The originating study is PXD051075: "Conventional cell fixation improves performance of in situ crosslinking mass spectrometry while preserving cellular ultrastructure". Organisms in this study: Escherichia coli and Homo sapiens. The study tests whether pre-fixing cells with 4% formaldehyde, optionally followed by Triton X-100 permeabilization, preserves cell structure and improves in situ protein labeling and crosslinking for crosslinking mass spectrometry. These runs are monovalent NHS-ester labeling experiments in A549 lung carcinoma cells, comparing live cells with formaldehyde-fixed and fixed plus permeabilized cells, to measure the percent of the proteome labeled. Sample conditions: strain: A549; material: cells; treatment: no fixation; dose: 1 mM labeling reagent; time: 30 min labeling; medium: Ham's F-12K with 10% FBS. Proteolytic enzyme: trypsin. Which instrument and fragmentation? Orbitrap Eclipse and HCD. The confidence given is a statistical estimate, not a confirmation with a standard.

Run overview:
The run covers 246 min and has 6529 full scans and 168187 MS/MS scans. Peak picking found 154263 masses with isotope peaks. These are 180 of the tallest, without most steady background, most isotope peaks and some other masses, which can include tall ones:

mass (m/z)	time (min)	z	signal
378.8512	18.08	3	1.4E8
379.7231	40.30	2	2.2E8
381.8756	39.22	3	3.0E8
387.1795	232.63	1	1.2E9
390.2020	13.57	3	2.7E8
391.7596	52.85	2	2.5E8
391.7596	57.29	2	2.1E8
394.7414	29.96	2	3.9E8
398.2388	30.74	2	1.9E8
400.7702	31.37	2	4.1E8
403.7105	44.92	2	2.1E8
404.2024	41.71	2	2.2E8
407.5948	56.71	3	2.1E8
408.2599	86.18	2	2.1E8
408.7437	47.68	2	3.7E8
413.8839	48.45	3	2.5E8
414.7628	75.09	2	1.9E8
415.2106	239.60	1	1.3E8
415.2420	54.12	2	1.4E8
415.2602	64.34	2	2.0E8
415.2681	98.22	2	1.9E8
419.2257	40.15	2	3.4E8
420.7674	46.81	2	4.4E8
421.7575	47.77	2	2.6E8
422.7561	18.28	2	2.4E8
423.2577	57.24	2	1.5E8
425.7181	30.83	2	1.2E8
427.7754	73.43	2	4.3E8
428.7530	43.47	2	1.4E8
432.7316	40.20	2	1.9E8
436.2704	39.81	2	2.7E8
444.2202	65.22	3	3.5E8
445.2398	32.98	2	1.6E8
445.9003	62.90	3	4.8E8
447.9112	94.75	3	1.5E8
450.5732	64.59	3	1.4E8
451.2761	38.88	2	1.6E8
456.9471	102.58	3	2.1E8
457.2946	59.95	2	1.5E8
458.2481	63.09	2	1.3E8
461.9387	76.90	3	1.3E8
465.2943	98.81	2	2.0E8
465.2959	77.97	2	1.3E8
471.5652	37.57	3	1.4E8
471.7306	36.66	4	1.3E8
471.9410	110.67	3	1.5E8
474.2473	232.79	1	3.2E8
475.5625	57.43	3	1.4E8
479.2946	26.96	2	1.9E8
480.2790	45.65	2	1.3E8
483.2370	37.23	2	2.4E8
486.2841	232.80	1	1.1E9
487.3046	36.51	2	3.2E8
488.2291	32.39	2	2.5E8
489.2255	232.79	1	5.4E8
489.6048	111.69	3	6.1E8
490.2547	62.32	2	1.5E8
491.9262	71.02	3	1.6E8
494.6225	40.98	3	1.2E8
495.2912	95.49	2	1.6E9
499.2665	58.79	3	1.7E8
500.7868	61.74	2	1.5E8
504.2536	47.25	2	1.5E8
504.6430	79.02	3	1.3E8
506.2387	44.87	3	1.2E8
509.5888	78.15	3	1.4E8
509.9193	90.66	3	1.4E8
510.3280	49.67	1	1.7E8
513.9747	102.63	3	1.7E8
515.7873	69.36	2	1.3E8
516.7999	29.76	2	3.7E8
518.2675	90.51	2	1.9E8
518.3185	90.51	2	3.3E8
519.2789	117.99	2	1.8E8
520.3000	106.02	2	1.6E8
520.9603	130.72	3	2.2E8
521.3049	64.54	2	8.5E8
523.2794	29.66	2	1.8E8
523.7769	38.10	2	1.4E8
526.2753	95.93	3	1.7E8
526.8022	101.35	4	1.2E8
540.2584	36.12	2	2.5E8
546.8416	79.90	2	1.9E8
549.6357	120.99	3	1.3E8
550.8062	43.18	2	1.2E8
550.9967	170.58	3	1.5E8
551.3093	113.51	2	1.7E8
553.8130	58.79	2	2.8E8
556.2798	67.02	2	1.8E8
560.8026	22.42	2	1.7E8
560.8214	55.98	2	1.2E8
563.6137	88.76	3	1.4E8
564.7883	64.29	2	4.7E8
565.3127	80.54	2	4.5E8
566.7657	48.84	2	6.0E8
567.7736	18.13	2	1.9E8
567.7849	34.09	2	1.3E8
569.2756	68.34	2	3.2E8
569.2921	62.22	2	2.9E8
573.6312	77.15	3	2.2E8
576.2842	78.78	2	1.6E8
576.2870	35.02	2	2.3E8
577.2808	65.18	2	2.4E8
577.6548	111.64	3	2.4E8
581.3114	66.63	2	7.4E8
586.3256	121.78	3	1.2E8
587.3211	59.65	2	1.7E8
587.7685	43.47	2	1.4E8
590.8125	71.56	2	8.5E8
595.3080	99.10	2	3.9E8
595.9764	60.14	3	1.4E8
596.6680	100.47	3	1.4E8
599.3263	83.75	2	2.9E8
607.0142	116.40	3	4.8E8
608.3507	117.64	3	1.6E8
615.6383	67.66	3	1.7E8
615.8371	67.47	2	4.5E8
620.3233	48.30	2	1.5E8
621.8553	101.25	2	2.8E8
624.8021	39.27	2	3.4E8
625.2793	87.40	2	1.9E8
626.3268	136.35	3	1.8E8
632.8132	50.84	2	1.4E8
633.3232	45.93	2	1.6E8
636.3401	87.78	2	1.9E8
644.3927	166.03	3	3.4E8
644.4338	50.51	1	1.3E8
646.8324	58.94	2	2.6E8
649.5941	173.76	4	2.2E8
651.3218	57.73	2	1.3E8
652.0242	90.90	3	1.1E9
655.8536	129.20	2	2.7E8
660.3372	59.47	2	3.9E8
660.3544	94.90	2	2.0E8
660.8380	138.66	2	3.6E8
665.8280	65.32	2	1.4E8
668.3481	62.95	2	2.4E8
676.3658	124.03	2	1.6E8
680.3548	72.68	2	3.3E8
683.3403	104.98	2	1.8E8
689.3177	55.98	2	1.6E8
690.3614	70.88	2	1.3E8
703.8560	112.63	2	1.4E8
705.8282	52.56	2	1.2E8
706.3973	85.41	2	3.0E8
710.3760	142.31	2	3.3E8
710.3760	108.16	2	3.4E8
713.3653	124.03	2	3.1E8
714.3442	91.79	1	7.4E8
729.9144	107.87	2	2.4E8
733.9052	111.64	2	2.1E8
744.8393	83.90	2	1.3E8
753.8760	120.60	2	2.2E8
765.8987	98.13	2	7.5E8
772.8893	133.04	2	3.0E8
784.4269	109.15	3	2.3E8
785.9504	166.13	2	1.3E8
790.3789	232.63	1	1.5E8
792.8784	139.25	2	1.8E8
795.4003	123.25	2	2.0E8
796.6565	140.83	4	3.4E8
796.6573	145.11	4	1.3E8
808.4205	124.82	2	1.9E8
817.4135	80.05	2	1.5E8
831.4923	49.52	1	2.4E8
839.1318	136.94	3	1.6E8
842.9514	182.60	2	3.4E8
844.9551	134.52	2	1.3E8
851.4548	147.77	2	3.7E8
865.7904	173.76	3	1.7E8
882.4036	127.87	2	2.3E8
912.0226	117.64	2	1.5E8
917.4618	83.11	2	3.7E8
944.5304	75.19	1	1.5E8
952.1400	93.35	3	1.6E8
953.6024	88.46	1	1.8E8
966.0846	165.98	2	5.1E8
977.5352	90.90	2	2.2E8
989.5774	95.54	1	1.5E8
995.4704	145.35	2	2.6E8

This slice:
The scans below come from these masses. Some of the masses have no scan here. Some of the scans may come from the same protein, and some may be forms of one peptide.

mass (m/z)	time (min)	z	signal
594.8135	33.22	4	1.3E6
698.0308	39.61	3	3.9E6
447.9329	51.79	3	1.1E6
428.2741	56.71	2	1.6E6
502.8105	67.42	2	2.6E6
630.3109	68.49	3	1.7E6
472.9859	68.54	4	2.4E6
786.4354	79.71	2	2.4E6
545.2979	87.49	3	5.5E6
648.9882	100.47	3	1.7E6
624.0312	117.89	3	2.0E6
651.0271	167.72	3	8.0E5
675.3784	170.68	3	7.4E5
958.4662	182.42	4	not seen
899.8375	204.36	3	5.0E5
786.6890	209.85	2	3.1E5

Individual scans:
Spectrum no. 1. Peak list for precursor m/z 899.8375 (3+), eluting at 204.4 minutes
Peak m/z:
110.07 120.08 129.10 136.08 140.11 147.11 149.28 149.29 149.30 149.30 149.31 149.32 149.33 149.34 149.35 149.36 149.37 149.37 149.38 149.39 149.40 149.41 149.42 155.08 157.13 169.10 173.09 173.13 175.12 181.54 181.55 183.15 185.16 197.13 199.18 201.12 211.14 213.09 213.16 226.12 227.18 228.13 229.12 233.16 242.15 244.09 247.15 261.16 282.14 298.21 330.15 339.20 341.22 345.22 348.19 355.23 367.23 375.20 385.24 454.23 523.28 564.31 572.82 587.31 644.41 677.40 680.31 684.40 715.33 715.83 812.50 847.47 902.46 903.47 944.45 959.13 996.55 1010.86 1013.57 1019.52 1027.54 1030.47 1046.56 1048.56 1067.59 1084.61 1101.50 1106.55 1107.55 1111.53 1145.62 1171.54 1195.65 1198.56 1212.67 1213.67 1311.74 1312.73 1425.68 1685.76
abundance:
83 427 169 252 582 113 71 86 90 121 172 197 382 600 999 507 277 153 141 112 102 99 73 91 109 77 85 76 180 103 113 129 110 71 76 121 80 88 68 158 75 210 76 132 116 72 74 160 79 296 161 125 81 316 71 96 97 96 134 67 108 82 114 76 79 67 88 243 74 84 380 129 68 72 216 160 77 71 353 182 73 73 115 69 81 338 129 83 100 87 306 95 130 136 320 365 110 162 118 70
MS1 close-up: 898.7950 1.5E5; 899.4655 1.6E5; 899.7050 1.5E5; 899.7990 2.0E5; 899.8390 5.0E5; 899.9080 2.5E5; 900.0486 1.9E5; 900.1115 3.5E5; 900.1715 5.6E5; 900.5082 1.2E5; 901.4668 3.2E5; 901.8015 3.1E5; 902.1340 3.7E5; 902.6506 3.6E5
Assignment: LK(+58.01)SIDNGIFVQLVQANSPASLVGLR [0.35] / another sequence or form [0.65]
Labelled peaks:
* 120.08 = Imm-F
* 175.12 = y1
* 341.22 = int. VQL
* 345.22 = y3
* 375.20 = int. FVQ
* 564.31 = b10-H2O++
* 644.41 = y6
* 812.50 = y8
* 996.55 = y10-NH3
* 1013.57 = y10
* 1027.54 = b19++
* 1046.56 = b9
* 1067.59 = y11-NH3
* 1084.61 = y11
* 1145.62 = b10
* 1195.65 = y12-NH3
* 1212.67 = y12
* 1213.67 = y12 isotope
* 1311.74 = y13

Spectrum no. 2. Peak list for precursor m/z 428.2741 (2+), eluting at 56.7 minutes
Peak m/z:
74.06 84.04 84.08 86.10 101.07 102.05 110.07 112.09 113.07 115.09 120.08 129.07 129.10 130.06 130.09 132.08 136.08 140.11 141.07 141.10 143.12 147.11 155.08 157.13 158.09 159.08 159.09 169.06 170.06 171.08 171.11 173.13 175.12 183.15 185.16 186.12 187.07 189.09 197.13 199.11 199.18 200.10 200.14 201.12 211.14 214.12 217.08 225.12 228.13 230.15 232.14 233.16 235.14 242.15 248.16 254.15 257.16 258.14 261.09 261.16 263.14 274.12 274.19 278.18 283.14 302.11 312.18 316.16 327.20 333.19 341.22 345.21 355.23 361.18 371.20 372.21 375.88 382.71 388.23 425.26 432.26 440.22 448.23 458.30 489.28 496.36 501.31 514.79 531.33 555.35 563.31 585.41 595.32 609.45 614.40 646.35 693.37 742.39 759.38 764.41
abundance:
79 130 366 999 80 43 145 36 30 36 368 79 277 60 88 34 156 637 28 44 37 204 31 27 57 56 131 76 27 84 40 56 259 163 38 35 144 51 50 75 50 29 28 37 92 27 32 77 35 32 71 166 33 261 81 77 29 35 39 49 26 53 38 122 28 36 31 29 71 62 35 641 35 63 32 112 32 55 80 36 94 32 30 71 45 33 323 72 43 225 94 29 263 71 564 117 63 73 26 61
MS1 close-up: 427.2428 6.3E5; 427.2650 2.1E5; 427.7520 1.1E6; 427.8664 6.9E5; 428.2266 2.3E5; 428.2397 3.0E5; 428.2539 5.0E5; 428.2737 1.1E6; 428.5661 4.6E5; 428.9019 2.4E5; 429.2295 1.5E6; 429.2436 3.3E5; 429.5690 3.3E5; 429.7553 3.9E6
Assignment: GK(+56.03)ILNVR [0.90]
Labelled peaks:
* 86.10 = Imm-L/I
* 112.09 = Imm-R-NH3
* 158.09 = y1-NH3
* 175.12 = y1
* 225.12 = b2-NH3
* 242.15 = b2
* 257.16 = y2-NH3
* 274.19 = y2
* 327.20 = int. LNV
* 341.22 = b6++
* 355.23 = b3
* 371.20 = y3-NH3
* 388.23 = y3
* 501.31 = y4
* 614.40 = y5

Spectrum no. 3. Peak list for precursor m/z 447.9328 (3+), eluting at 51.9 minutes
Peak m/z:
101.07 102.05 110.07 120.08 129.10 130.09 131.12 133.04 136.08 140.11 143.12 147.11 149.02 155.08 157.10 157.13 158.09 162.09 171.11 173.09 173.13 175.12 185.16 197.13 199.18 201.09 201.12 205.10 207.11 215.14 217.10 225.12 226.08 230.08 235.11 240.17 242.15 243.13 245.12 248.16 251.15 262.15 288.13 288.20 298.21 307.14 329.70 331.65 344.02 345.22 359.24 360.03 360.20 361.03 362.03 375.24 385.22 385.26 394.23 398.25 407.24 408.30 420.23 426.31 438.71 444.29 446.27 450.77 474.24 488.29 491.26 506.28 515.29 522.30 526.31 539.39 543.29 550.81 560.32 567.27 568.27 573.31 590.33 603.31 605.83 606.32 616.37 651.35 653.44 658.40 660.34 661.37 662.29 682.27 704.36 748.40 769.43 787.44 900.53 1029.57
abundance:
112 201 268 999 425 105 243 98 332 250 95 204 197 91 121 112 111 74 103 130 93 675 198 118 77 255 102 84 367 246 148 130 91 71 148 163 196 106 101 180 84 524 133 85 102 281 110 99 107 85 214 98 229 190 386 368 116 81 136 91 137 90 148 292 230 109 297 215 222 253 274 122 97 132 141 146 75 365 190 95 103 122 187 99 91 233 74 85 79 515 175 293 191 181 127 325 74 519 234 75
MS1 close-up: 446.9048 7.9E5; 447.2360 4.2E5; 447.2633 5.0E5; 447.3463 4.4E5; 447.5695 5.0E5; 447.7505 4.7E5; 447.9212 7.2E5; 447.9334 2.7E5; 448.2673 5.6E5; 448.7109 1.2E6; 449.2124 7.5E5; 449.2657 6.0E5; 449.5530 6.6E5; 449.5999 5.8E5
Assignment: QVITNLLSNALR [0.85] / another sequence or form [0.15]
Labelled peaks:
* 101.07 = a1
* 158.09 = y1-NH3
* 175.12 = y1
* 288.20 = y2
* 359.24 = y3
* 450.77 = y8++
* 543.29 = y5-NH3
* 560.32 = y5
* 900.53 = y8
Probably mixed in: FSAVALC(+57.02)K, charge 2, m/z 448.24; its peaks: y1 147.11, b2 235.11, y2 307.14, y3 420.23, y4 491.26, y5 590.33, y6 661.37, y7 748.40

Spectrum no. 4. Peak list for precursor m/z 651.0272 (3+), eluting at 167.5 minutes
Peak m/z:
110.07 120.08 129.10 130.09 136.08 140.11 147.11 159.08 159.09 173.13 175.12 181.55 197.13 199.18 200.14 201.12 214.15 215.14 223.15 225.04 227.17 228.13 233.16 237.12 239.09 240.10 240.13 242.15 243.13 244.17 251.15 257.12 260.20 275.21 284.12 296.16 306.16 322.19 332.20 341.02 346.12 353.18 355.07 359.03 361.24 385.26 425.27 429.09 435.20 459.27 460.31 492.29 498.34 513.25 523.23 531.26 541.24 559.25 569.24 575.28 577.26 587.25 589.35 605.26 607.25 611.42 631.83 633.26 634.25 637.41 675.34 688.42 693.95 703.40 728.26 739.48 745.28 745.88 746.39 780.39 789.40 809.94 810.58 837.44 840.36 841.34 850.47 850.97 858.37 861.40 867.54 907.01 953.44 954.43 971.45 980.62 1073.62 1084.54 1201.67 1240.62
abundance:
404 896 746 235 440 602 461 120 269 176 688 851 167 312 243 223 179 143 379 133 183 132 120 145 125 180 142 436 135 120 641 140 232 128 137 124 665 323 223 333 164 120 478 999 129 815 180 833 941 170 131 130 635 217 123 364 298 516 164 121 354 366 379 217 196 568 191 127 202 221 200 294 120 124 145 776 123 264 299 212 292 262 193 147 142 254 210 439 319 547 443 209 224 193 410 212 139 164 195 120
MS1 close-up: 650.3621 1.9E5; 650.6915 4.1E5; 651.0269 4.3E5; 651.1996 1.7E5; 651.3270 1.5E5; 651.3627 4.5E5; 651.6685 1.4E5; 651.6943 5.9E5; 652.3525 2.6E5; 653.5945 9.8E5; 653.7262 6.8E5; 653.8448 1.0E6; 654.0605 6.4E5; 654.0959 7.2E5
Assignment: C(+57.02)KEEN(-17.03)TIILQQLLPLR [0.70] / another sequence or form [0.30]
Labelled peaks:
* 175.12 = y1
* 385.26 = y3
* 498.34 = y4
* 611.42 = y5
* 728.26 = b6-NH3
* 739.48 = y6
* 745.28 = b6
* 840.36 = b7-H2O
* 841.34 = b7-NH3
* 858.37 = b7
* 867.54 = y7
* 953.44 = b8-H2O
* 954.43 = b8-NH3
* 971.45 = b8
* 980.62 = y8
* 1084.54 = b9

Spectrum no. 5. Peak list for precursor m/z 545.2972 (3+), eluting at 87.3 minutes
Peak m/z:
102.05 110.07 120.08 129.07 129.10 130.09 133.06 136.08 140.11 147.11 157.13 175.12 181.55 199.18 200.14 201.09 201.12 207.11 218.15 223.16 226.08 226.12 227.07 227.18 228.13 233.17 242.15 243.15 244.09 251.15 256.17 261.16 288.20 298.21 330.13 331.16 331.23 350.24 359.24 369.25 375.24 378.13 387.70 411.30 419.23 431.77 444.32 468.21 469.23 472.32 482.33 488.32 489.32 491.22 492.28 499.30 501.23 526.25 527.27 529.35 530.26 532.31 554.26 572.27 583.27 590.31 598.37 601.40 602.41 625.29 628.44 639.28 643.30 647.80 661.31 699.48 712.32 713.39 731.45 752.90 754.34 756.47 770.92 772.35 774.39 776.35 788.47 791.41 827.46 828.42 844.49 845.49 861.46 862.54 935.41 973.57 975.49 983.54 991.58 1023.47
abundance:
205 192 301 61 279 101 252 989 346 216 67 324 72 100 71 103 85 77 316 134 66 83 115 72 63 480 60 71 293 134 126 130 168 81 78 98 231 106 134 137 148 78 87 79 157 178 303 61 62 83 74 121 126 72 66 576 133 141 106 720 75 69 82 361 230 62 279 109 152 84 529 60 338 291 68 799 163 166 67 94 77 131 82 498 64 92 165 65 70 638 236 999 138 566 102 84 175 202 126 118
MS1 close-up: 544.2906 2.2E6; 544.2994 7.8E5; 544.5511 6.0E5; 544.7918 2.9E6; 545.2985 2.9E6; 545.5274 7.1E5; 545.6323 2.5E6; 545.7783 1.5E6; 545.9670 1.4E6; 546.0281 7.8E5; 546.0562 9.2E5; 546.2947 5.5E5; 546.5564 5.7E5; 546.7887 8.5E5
Assignment: LREEDEIFKEVVK [0.90]
Labelled peaks:
* 102.05 = Imm-E
* 120.08 = Imm-F
* 129.10 = y1-H2O
* 130.09 = y1-NH3
* 147.11 = y1
* 375.24 = y6++
* 431.77 = y7++
* 625.29 = b5-H2O
* 643.30 = b5
* 731.45 = y6-H2O
* 754.34 = b6-H2O
* 772.35 = b6
* 862.54 = y7
* 973.57 = y8-H2O
* 991.58 = y8
Probably mixed in: HIDSAHLYNNEEQVGLAIR, charge 4, m/z 545.53; its peaks: y1 175.12, b2 251.15, y2 288.20, y3 359.24, y4 472.32, y5 529.35, b6 661.31, y7 756.47, b7 774.39

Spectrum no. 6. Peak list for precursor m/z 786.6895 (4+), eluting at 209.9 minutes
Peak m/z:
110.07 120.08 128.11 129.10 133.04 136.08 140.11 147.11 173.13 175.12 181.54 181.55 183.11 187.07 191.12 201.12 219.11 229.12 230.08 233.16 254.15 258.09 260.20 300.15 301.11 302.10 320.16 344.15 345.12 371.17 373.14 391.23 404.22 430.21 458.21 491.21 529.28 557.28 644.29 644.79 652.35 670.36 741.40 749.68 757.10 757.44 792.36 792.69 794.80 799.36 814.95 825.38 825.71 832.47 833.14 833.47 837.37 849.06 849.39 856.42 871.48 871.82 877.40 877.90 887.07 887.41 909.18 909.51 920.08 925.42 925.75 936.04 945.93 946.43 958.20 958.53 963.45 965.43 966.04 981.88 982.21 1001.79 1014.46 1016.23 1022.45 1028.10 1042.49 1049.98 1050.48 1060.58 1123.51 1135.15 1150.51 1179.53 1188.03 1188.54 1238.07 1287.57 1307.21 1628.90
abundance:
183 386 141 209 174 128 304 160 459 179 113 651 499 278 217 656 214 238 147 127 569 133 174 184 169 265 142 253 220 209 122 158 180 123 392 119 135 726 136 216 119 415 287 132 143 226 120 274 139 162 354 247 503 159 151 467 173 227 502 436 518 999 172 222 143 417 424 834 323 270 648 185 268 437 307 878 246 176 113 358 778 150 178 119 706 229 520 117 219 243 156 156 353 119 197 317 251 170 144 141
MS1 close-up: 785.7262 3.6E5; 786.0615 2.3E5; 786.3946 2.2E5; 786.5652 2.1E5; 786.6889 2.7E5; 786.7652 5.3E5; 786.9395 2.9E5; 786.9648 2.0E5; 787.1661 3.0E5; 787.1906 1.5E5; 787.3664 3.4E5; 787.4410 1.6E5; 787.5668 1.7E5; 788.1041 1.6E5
Assignment: VTAFLDDLSQK(+56.03)LKPLGEAEREFILNLK [0.20] / VTAFLDDLSQKLK(+56.03)PLGEAEREFILNLK [0.15] / another sequence or form [0.65]
The doubt is over which residue is modified.
Labelled peaks, assuming the first:
* 120.08 = Imm-F
* 129.10 = y1-H2O
* 147.11 = y1
* 173.13 = a2
* 183.11 = b2-H2O
* 201.12 = b2
* 254.15 = b3-H2O
* 260.20 = y2
* 300.15 = int. LGE
* 320.16 = int. TAF
* 344.15 = int. LDD
* 491.21 = int. FLDD
* 757.10 = y19+++
* 757.44 = y19+++ isotope
* 794.80 = y20+++
* 814.95 = y14++
* 833.14 = y21+++
* 871.48 = y22+++
* 871.82 = y22+++ isotope
* 909.18 = y23+++
* 909.51 = y23+++ isotope
* 958.20 = y24+++
* 958.53 = y24+++ isotope
* 981.88 = y25+++
* 982.21 = y25+++ isotope
* 1135.15 = y19++
* 1628.90 = y14

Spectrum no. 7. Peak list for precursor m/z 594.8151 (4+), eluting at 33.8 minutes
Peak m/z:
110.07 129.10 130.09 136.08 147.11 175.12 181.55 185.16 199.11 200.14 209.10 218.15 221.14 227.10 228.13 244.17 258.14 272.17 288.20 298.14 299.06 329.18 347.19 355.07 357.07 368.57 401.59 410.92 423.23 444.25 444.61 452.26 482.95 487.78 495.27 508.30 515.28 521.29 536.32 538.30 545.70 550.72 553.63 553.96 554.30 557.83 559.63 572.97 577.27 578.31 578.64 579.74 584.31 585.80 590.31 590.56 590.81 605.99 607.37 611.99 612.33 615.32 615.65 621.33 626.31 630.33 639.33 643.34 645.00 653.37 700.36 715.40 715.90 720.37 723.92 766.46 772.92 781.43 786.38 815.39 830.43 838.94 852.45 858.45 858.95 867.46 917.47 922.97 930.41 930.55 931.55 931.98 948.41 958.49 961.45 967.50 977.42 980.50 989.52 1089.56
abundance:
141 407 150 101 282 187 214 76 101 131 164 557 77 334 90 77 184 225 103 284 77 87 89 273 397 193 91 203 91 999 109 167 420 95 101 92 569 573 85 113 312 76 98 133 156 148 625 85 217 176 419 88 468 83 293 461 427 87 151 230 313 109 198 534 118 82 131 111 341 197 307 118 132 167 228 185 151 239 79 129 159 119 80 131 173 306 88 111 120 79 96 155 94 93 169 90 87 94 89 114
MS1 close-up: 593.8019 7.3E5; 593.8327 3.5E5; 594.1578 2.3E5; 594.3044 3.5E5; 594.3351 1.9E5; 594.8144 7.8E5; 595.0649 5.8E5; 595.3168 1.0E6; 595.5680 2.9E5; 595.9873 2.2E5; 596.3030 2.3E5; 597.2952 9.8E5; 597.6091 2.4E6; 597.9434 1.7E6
Assignment: QRRPLRPQVVTDDDGQAPEAK [0.99]
Labelled peaks:
* 129.10 = y1-H2O
* 130.09 = y1-NH3
* 147.11 = y1
* 199.11 = int. PE-CO
* 200.14 = y2-H2O
* 218.15 = y2
* 221.14 = b3++
* 227.10 = int. PE
* 228.13 = int. QV
* 258.14 = y5++
* 298.14 = int. APE
* 329.18 = y3-H2O
* 347.19 = y3
* 410.92 = b10+++
* 444.25 = y4
* 444.61 = b11+++
* 482.95 = b12+++
* 508.30 = b8-NH3++
* 515.28 = y5
* 521.29 = b13+++
* 557.83 = b9-NH3++
* 559.63 = b14+++
* 578.64 = b15+++
* 590.31 = precursor-H2O++++
* 590.56 = precursor-NH3++++
* 590.81 = precursor-NH3++++ isotope
* 607.37 = b10-NH3++
* 621.33 = b16+++
* 626.31 = y6-NH3
* 643.34 = y6
* 645.00 = b17+++
* 700.36 = y7
* 715.40 = b12-NH3++
* 715.90 = b12-NH3++ isotope
* 720.37 = b19+++
* 723.92 = b12++
* 772.92 = b13-NH3++
* 781.43 = b13++
* 815.39 = y8
* 830.43 = b14-NH3++
* 838.94 = b14++
* 858.45 = b15-H2O++
* 858.95 = b15-NH3++
* 867.46 = b15++
* 922.97 = b16-NH3++
* 930.41 = y9
* 958.49 = b17-NH3++

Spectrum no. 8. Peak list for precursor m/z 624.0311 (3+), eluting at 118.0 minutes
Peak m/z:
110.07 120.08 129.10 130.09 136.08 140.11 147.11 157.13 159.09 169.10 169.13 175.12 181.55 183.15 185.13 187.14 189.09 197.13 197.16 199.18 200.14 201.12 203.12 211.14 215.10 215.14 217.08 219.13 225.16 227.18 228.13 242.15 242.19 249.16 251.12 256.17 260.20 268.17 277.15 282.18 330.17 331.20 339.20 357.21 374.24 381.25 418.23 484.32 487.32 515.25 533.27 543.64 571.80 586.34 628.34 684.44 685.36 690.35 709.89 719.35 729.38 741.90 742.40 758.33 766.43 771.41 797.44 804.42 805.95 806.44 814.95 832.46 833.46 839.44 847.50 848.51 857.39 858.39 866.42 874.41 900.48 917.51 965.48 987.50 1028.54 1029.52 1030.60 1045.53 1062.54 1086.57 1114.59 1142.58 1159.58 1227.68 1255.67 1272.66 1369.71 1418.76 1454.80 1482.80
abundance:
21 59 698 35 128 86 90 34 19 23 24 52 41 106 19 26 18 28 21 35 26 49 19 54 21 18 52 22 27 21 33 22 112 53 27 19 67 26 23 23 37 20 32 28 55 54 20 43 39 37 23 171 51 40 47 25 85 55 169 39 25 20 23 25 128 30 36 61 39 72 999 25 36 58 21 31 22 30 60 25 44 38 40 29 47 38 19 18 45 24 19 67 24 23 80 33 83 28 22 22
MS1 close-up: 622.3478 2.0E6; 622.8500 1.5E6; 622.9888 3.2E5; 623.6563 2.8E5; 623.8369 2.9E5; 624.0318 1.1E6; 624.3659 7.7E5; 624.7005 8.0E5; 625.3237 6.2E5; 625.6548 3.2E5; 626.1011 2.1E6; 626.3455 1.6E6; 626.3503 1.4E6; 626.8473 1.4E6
Assignment: LKPLGEAEREFILNLK [0.90]
Labelled peaks:
* 120.08 = Imm-F
* 129.10 = y1-H2O
* 130.09 = y1-NH3
* 147.11 = y1
* 225.16 = b2-NH3
* 242.19 = b2
* 260.20 = y2
* 268.17 = int. PLG
* 357.21 = y3-NH3
* 374.24 = y3
* 487.32 = y4
* 543.64 = y14+++
* 586.34 = y15+++
* 709.89 = y12++
* 766.43 = y13++
* 797.44 = b14-NH3++
* 805.95 = b14++
* 806.44 = y14-NH3++
* 814.95 = y14++
* 1418.76 = y12

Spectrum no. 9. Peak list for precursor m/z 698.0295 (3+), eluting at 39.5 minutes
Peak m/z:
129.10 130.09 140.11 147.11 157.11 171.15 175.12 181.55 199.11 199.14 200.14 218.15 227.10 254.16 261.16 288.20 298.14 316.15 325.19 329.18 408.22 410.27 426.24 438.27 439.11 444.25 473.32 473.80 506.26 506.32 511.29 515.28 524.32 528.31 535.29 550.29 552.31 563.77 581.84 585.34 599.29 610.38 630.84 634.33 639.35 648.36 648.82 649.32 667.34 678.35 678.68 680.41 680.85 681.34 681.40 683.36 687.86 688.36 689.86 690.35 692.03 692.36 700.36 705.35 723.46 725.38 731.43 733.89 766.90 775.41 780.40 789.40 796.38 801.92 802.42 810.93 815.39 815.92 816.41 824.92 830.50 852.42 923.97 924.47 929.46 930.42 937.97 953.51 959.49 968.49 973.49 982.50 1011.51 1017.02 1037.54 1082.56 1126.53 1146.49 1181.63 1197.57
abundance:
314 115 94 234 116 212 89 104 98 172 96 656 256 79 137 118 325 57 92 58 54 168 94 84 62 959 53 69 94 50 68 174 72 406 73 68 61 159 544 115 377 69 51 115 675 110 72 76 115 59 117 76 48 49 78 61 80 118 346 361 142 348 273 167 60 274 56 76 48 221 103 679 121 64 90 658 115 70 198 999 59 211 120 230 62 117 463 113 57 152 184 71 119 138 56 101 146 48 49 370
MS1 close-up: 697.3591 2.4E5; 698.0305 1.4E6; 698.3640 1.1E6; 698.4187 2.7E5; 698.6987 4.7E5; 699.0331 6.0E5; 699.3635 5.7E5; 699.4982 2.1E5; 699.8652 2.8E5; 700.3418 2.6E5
Compared with scan 7, the neutral mass is about 284.16 Da lighter. Recurring here: that scan's y1, y2, y4, y5, y7, y8 and y9. Shifted by that mass, divided by the ion's charge: scan 7's b12++ to 581.84 (b10++ here), b13++ to 639.35 (b11++ here), b15++ to 725.38 (b13++ here).
Assignment: RPLRPQVVTDDDGQAPEAK [0.99]
Labelled peaks:
* 129.10 = y1-H2O
* 130.09 = y1-NH3
* 147.11 = y1
* 171.15 = int. VV-CO
* 175.12 = b3-H2O++
* 199.11 = int. PE-CO
* 199.14 = int. VV
* 200.14 = y2-H2O
* 218.15 = y2
* 227.10 = int. PE
* 254.16 = b2
* 298.14 = int. APE
* 316.15 = int. VTD
* 325.19 = int. PQV
* 329.18 = y3-H2O
* 426.24 = y4-H2O
* 444.25 = y4
* 473.80 = b8++
* 506.32 = b4-NH3
* 515.28 = y5
* 524.32 = b9++
* 581.84 = b10++
* 630.84 = b11-NH3++
* 639.35 = b11++
* 687.86 = b12-H2O++
* 688.36 = b12-NH3++
* 692.03 = precursor-H2O+++
* 692.36 = precursor-NH3+++
* 700.36 = y7
* 725.38 = b13++
* 731.43 = b6-NH3
* 780.40 = b14-H2O++
* 789.40 = b14++
* 815.39 = y8
* 815.92 = b15-H2O++
* 816.41 = b15-NH3++
* 824.92 = b15++
* 830.50 = b7-NH3
* 929.46 = b17-NH3++
* 930.42 = y9
* 937.97 = b17++
* 959.49 = y18-H2O++
* 968.49 = y18++
* 973.49 = b18++
* 1146.49 = y11

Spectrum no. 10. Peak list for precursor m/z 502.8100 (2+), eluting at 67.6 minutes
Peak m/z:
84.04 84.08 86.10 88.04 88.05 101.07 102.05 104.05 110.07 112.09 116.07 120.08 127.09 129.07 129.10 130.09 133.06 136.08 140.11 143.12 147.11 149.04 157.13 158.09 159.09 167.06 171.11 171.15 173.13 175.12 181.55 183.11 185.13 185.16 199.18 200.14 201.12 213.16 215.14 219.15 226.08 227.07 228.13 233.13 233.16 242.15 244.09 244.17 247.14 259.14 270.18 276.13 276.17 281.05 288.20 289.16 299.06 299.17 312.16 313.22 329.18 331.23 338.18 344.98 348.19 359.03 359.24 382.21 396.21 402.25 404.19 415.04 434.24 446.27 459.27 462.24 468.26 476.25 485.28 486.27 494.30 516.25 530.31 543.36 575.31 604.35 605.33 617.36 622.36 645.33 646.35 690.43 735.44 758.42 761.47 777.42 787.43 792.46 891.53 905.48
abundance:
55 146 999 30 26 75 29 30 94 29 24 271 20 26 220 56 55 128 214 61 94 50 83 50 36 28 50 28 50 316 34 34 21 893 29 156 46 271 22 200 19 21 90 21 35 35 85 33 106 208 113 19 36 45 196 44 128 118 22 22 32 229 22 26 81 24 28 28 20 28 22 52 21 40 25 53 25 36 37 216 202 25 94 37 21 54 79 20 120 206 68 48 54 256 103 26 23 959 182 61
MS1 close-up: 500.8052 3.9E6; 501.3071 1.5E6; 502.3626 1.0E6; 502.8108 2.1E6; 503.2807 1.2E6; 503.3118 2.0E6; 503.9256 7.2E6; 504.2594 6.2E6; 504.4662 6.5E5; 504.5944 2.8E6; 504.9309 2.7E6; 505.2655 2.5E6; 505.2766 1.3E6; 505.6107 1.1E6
Assignment: IVGLQYK(+56.03)K [0.90]
Labelled peaks:
* 84.04 = Imm-Q-NH3
* 84.08 = Imm-K-NH3
* 86.10 = Imm-L/I
* 101.07 = Imm-Q
* 129.10 = y1-H2O
* 130.09 = y1-NH3
* 136.08 = Imm-Y
* 143.12 = int. GL-CO
* 147.11 = y1
* 171.11 = int. GL
* 185.16 = a2
* 213.16 = b2
* 242.15 = int. LQ
* 270.18 = b3
* 299.17 = int. GLQ
* 313.22 = y2-H2O
* 331.23 = y2
* 348.19 = int. YK(+56.03)
* 446.27 = y7++
* 462.24 = int. GLQY
* 476.25 = int. QYK(+56.03)
* 494.30 = y3
* 604.35 = y4-H2O
* 605.33 = y4-NH3
* 622.36 = y4
* 735.44 = y5
* 792.46 = y6
* 891.53 = y7

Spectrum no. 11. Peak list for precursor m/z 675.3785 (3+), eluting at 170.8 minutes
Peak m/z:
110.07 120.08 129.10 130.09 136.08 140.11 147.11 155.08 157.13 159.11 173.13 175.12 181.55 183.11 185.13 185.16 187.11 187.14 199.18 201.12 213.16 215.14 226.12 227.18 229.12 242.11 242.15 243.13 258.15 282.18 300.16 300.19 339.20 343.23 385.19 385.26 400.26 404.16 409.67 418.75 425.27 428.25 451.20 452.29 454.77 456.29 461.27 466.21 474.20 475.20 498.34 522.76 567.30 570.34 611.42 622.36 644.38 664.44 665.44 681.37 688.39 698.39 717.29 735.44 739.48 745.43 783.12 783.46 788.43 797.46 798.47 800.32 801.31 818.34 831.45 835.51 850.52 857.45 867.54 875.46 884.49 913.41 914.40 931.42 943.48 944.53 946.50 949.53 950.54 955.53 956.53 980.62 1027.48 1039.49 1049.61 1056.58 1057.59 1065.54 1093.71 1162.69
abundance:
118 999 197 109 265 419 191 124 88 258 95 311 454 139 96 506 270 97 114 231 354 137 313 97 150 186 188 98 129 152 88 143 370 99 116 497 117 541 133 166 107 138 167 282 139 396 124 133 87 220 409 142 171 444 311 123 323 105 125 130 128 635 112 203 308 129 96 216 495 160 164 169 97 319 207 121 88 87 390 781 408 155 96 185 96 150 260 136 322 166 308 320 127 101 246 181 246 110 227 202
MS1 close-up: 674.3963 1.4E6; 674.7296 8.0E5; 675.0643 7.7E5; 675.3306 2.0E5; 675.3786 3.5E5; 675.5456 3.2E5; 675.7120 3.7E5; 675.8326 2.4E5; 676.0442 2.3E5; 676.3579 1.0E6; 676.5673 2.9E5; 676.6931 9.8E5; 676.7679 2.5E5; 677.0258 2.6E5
Assignment: C(+57.02)K(+56.03)EENTIILQQLLPLR [0.90]
Labelled peaks:
* 175.12 = y1
* 385.26 = y3
* 409.67 = b6++
* 452.29 = int. QLLP
* 466.21 = b7++
* 474.20 = b3
* 498.34 = y4
* 522.76 = b8++
* 611.42 = y5
* 717.29 = b5
* 739.48 = y6
* 800.32 = b6-H2O
* 801.31 = b6-NH3
* 818.34 = b6
* 850.52 = y7-NH3
* 867.54 = y7
* 913.41 = b7-H2O
* 914.40 = b7-NH3
* 931.42 = b7
* 980.62 = y8
* 1027.48 = b8-NH3
* 1093.71 = y9

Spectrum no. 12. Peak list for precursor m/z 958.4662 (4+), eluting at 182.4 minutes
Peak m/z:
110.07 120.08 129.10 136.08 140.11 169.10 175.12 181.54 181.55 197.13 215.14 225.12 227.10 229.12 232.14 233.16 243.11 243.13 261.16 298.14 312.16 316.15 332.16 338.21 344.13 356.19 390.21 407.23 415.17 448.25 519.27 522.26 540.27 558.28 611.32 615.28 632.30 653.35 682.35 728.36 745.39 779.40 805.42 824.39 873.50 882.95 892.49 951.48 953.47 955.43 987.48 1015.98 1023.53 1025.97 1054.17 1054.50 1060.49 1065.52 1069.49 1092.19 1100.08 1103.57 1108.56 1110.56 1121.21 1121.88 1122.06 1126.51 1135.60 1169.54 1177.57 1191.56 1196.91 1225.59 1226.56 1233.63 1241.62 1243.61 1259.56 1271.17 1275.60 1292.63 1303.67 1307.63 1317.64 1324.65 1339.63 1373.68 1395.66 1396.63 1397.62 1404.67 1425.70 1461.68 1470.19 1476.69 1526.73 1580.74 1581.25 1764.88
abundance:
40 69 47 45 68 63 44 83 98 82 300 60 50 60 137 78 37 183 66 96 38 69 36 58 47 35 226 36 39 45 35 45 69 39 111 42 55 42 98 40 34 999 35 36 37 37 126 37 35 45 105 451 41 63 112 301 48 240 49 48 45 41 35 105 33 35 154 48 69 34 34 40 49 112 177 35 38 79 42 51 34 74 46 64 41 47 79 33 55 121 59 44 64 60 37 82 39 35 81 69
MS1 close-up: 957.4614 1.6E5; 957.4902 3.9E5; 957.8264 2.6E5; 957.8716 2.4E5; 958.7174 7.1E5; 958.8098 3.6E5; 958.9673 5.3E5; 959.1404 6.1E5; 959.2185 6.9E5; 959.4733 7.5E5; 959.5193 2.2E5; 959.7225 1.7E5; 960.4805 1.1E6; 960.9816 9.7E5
Assignment: ELLDSLPMDAYTHGC(+57.02)ILHPELTVDSMIPAYATTR [0.99]
Labelled peaks:
* 110.07 = Imm-H
* 136.08 = Imm-Y
* 169.10 = int. PA
* 175.12 = y1
* 215.14 = a2
* 225.12 = b2-H2O
* 227.10 = int. PE
* 229.12 = int. LD
* 243.13 = b2
* 298.14 = int. LDS-H2O
* 316.15 = int. LDS
* 332.16 = int. PAY
* 338.21 = b3-H2O
* 344.13 = int. PMD
* 390.21 = y7++
* 415.17 = int. PMDA
* 448.25 = y4
* 540.27 = b5-H2O
* 558.28 = b5
* 611.32 = y5
* 653.35 = b6-H2O
* 682.35 = y6
* 779.40 = y7
* 882.95 = y16++
* 892.49 = y8
* 951.48 = y17++
* 1023.53 = y9
* 1054.17 = y28+++
* 1110.56 = y10
* 1196.91 = y32+++
* 1225.59 = y11
* 1241.62 = y22++
* 1307.63 = y12-NH3
* 1324.65 = y12
* 1373.68 = y24++
* 1395.66 = b25-H2O++
* 1404.67 = b25++
* 1425.70 = y13
* 1470.19 = b26++
* 1526.73 = b27++
* 1580.74 = y28++
* 1581.25 = y28++ isotope
* 1764.88 = y16
Probably mixed in: LFENQLVGPESIAHIGDVMFTGTADGR, charge 3, m/z 958.81; its peaks: y2 232.14, b2 261.16, b5 632.30, b6 745.39, y8 824.39, y9 955.43, y10 1054.50, y13 1339.63, y14 1476.69

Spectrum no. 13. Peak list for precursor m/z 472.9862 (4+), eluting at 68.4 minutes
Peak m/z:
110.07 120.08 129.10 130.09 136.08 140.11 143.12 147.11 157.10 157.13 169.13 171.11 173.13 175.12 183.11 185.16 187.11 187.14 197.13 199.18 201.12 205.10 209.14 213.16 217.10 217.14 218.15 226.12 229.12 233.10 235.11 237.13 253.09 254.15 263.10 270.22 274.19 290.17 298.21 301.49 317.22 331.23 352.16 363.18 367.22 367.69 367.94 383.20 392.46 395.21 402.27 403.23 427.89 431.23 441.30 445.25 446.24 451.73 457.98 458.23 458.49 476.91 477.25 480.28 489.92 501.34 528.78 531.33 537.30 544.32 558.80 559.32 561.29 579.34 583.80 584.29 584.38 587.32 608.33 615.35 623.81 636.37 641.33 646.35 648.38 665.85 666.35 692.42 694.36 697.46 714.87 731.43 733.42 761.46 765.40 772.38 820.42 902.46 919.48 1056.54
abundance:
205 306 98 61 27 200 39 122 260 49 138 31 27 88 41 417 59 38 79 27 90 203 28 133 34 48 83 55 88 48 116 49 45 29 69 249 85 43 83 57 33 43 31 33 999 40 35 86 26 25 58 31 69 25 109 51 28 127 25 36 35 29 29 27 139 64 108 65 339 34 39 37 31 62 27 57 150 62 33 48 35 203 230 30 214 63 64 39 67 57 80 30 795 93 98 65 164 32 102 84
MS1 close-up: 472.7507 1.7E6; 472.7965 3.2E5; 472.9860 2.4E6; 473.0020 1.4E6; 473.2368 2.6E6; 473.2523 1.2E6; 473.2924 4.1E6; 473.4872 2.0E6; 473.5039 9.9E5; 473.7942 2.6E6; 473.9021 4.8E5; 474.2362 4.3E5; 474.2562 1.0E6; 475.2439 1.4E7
Assignment: TMLDFPQHVSSDKEVR [0.99]
Labelled peaks:
* 110.07 = Imm-H
* 120.08 = Imm-F
* 175.12 = y1
* 205.10 = a2
* 233.10 = b2
* 274.19 = y2
* 363.18 = int. PQH
* 403.23 = y3
* 427.89 = y11+++
* 451.73 = y8-NH3++
* 476.91 = y12+++
* 477.25 = y12+++ isotope
* 528.78 = y9++
* 531.33 = y4
* 583.80 = y10-H2O++
* 584.29 = y10-NH3++
* 641.33 = y11++
* 646.35 = y5
* 714.87 = y12++
* 772.38 = y13++
* 820.42 = y7
* 902.46 = y8-NH3
* 919.48 = y8
* 1056.54 = y9

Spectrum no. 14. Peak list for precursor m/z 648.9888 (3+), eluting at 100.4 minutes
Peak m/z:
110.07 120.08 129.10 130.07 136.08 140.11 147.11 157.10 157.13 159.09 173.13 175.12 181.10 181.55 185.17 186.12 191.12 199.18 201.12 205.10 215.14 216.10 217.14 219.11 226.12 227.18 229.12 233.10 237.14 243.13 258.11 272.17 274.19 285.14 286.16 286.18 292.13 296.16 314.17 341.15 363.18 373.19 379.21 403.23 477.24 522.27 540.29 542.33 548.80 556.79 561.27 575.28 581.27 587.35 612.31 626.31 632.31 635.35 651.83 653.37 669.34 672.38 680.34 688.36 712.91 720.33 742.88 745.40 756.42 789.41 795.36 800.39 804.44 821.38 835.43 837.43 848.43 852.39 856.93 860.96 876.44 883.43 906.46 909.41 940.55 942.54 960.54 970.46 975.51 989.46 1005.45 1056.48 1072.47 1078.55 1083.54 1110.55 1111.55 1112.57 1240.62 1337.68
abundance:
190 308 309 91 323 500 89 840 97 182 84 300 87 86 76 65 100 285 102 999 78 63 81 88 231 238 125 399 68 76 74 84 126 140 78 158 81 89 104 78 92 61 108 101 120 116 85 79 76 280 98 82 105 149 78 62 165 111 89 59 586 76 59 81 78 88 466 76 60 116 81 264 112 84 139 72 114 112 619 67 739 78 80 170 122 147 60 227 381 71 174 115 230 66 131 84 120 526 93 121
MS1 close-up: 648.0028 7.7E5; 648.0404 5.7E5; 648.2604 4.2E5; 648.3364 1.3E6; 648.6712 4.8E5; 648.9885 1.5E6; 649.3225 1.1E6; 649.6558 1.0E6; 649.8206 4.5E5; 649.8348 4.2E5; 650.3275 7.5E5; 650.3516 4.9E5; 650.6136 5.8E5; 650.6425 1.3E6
Relative to scan 13, the neutral mass is about 56.03 Da heavier. The peaks in common include scan 13's b2, y1, y2 and y3. Shifted by that mass, divided by the ion's charge: scan 13's y4 to 587.35, y7 to 876.44, y8 to 975.51, y9 to 1112.57, y9++ to 556.79.
Assignment: TMLDFPQHVSSDK(+56.03)EVR [0.90]
Labelled peaks:
* 110.07 = Imm-H
* 120.08 = Imm-F
* 175.12 = y1
* 201.12 = int. LD-CO
* 205.10 = a2
* 226.12 = int. PQ
* 229.12 = int. LD
* 233.10 = b2
* 237.14 = int. HV
* 274.19 = y2
* 286.18 = int. K(+56.03)E-CO
* 296.16 = int. K(+56.03)E-H2O
* 314.17 = int. K(+56.03)E
* 363.18 = int. PQH
* 373.19 = int. FPQ
* 403.23 = y3
* 556.79 = y9++
* 587.35 = y4
* 612.31 = y10-NH3++
* 669.34 = y11++
* 742.88 = y12++
* 789.41 = y6
* 800.39 = y13++
* 848.43 = y14-NH3++
* 856.93 = y14++
* 876.44 = y7
* 975.51 = y8
* 1112.57 = y9
* 1240.62 = y10
* 1337.68 = y11

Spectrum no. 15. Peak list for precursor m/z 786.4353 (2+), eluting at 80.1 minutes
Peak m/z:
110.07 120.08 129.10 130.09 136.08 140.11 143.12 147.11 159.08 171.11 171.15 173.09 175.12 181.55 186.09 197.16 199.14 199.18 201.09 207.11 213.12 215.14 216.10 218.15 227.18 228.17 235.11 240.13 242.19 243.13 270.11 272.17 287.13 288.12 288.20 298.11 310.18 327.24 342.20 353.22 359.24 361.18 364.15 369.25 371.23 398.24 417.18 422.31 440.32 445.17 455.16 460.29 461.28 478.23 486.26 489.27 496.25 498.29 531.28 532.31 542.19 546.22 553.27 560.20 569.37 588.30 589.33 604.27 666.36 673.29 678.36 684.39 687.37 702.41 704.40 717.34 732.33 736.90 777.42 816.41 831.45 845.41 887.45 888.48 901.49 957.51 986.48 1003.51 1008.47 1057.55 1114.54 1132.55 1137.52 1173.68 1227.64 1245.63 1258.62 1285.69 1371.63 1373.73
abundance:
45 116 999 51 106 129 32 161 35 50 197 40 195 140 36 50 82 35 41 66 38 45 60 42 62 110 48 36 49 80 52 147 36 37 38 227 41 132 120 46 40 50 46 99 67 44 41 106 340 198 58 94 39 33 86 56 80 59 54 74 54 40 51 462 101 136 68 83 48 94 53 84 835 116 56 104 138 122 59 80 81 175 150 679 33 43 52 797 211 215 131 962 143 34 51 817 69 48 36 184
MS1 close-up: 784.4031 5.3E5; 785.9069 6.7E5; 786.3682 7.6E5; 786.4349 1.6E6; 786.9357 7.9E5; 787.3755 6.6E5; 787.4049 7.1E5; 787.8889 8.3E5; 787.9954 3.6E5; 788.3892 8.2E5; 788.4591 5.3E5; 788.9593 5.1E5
Assignment: VVKLEN(+0.98)GEIETIAR [0.99]
Labelled peaks:
* 171.15 = a2
* 175.12 = y1
* 199.14 = b2
* 215.14 = int. TI
* 228.17 = int. VK
* 242.19 = int. KL
* 243.13 = int. LE
* 327.24 = b3
* 353.22 = int. KLE-H2O
* 359.24 = y3
* 371.23 = int. KLE
* 422.31 = b4-H2O
* 440.32 = b4
* 460.29 = y4
* 486.26 = int. KLEN(+0.98)
* 569.37 = b5
* 589.33 = y5
* 678.36 = y12-H2O++
* 684.39 = b6
* 687.37 = y12++
* 702.41 = y6
* 736.90 = y13++
* 831.45 = y7
* 888.48 = y8
* 986.48 = y9-NH3
* 1003.51 = y9
* 1114.54 = y10-H2O
* 1132.55 = y10
* 1245.63 = y11
* 1373.73 = y12

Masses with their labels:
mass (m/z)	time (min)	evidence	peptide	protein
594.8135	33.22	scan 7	QRRPLRPQVVTDDDGQAPEAK	APMAP
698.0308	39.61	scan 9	RPLRPQVVTDDDGQAPEAK	APMAP
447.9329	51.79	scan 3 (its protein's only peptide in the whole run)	QVITNLLSNALR	torS (rests on one peptide)
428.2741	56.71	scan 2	GK(+56.03)ILNVR	TOP2A (or a close relative)
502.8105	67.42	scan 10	IVGLQYK(+56.03)K	TOP2A (or a close relative)
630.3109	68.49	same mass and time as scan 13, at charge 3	TMLDFPQHVSSDKEVR	NLN
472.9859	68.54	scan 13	TMLDFPQHVSSDKEVR	NLN
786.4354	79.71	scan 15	VVKLEN(+0.98)GEIETIAR	APMAP
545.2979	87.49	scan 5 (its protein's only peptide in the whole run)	LREEDEIFKEVVK	CFAP91 (rests on one peptide)
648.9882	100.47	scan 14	TMLDFPQHVSSDK(+56.03)EVR	NLN
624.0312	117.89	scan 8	LKPLGEAEREFILNLK	NLN
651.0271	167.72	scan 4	C(+57.02)KEEN(-17.03)TIILQQLLPLR (uncertain)	NLN, if the peptide is right
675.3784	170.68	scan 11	C(+57.02)K(+56.03)EENTIILQQLLPLR	NLN
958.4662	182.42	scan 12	ELLDSLPMDAYTHGC(+57.02)ILHPELTVDSMIPAYATTR	GDAP1
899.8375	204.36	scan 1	LK(+58.01)SIDNGIFVQLVQANSPASLVGLR (only a guess)	SDCBP, if the peptide is right
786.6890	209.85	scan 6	VTAFLDDLSQK(+56.03)LKPLGEAEREFILNLK (only a guess)	NLN, if the peptide is right

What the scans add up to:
- Scans 2 and 10: 2 peptides of DNA topoisomerase 2-alpha (TOP2A, P11388). These scans cover residues 488-494 and 513-520 of its 1531 residues. Each could also come from a close relative.
- Scans 7, 9 and 15: 3 peptides of Adipocyte plasma membrane-associated protein (APMAP, Q9HDC9). These scans cover residues 9-29 and 121-134 of its 416 residues.
- Scans 8, 11, 13 and 14: 3 peptides of Neurolysin, mitochondrial (NLN, Q9BYT8). These scans cover residues 104-119, 272-287 and 326-341 of its 704 residues. Scans 4 and 6 may belong here too.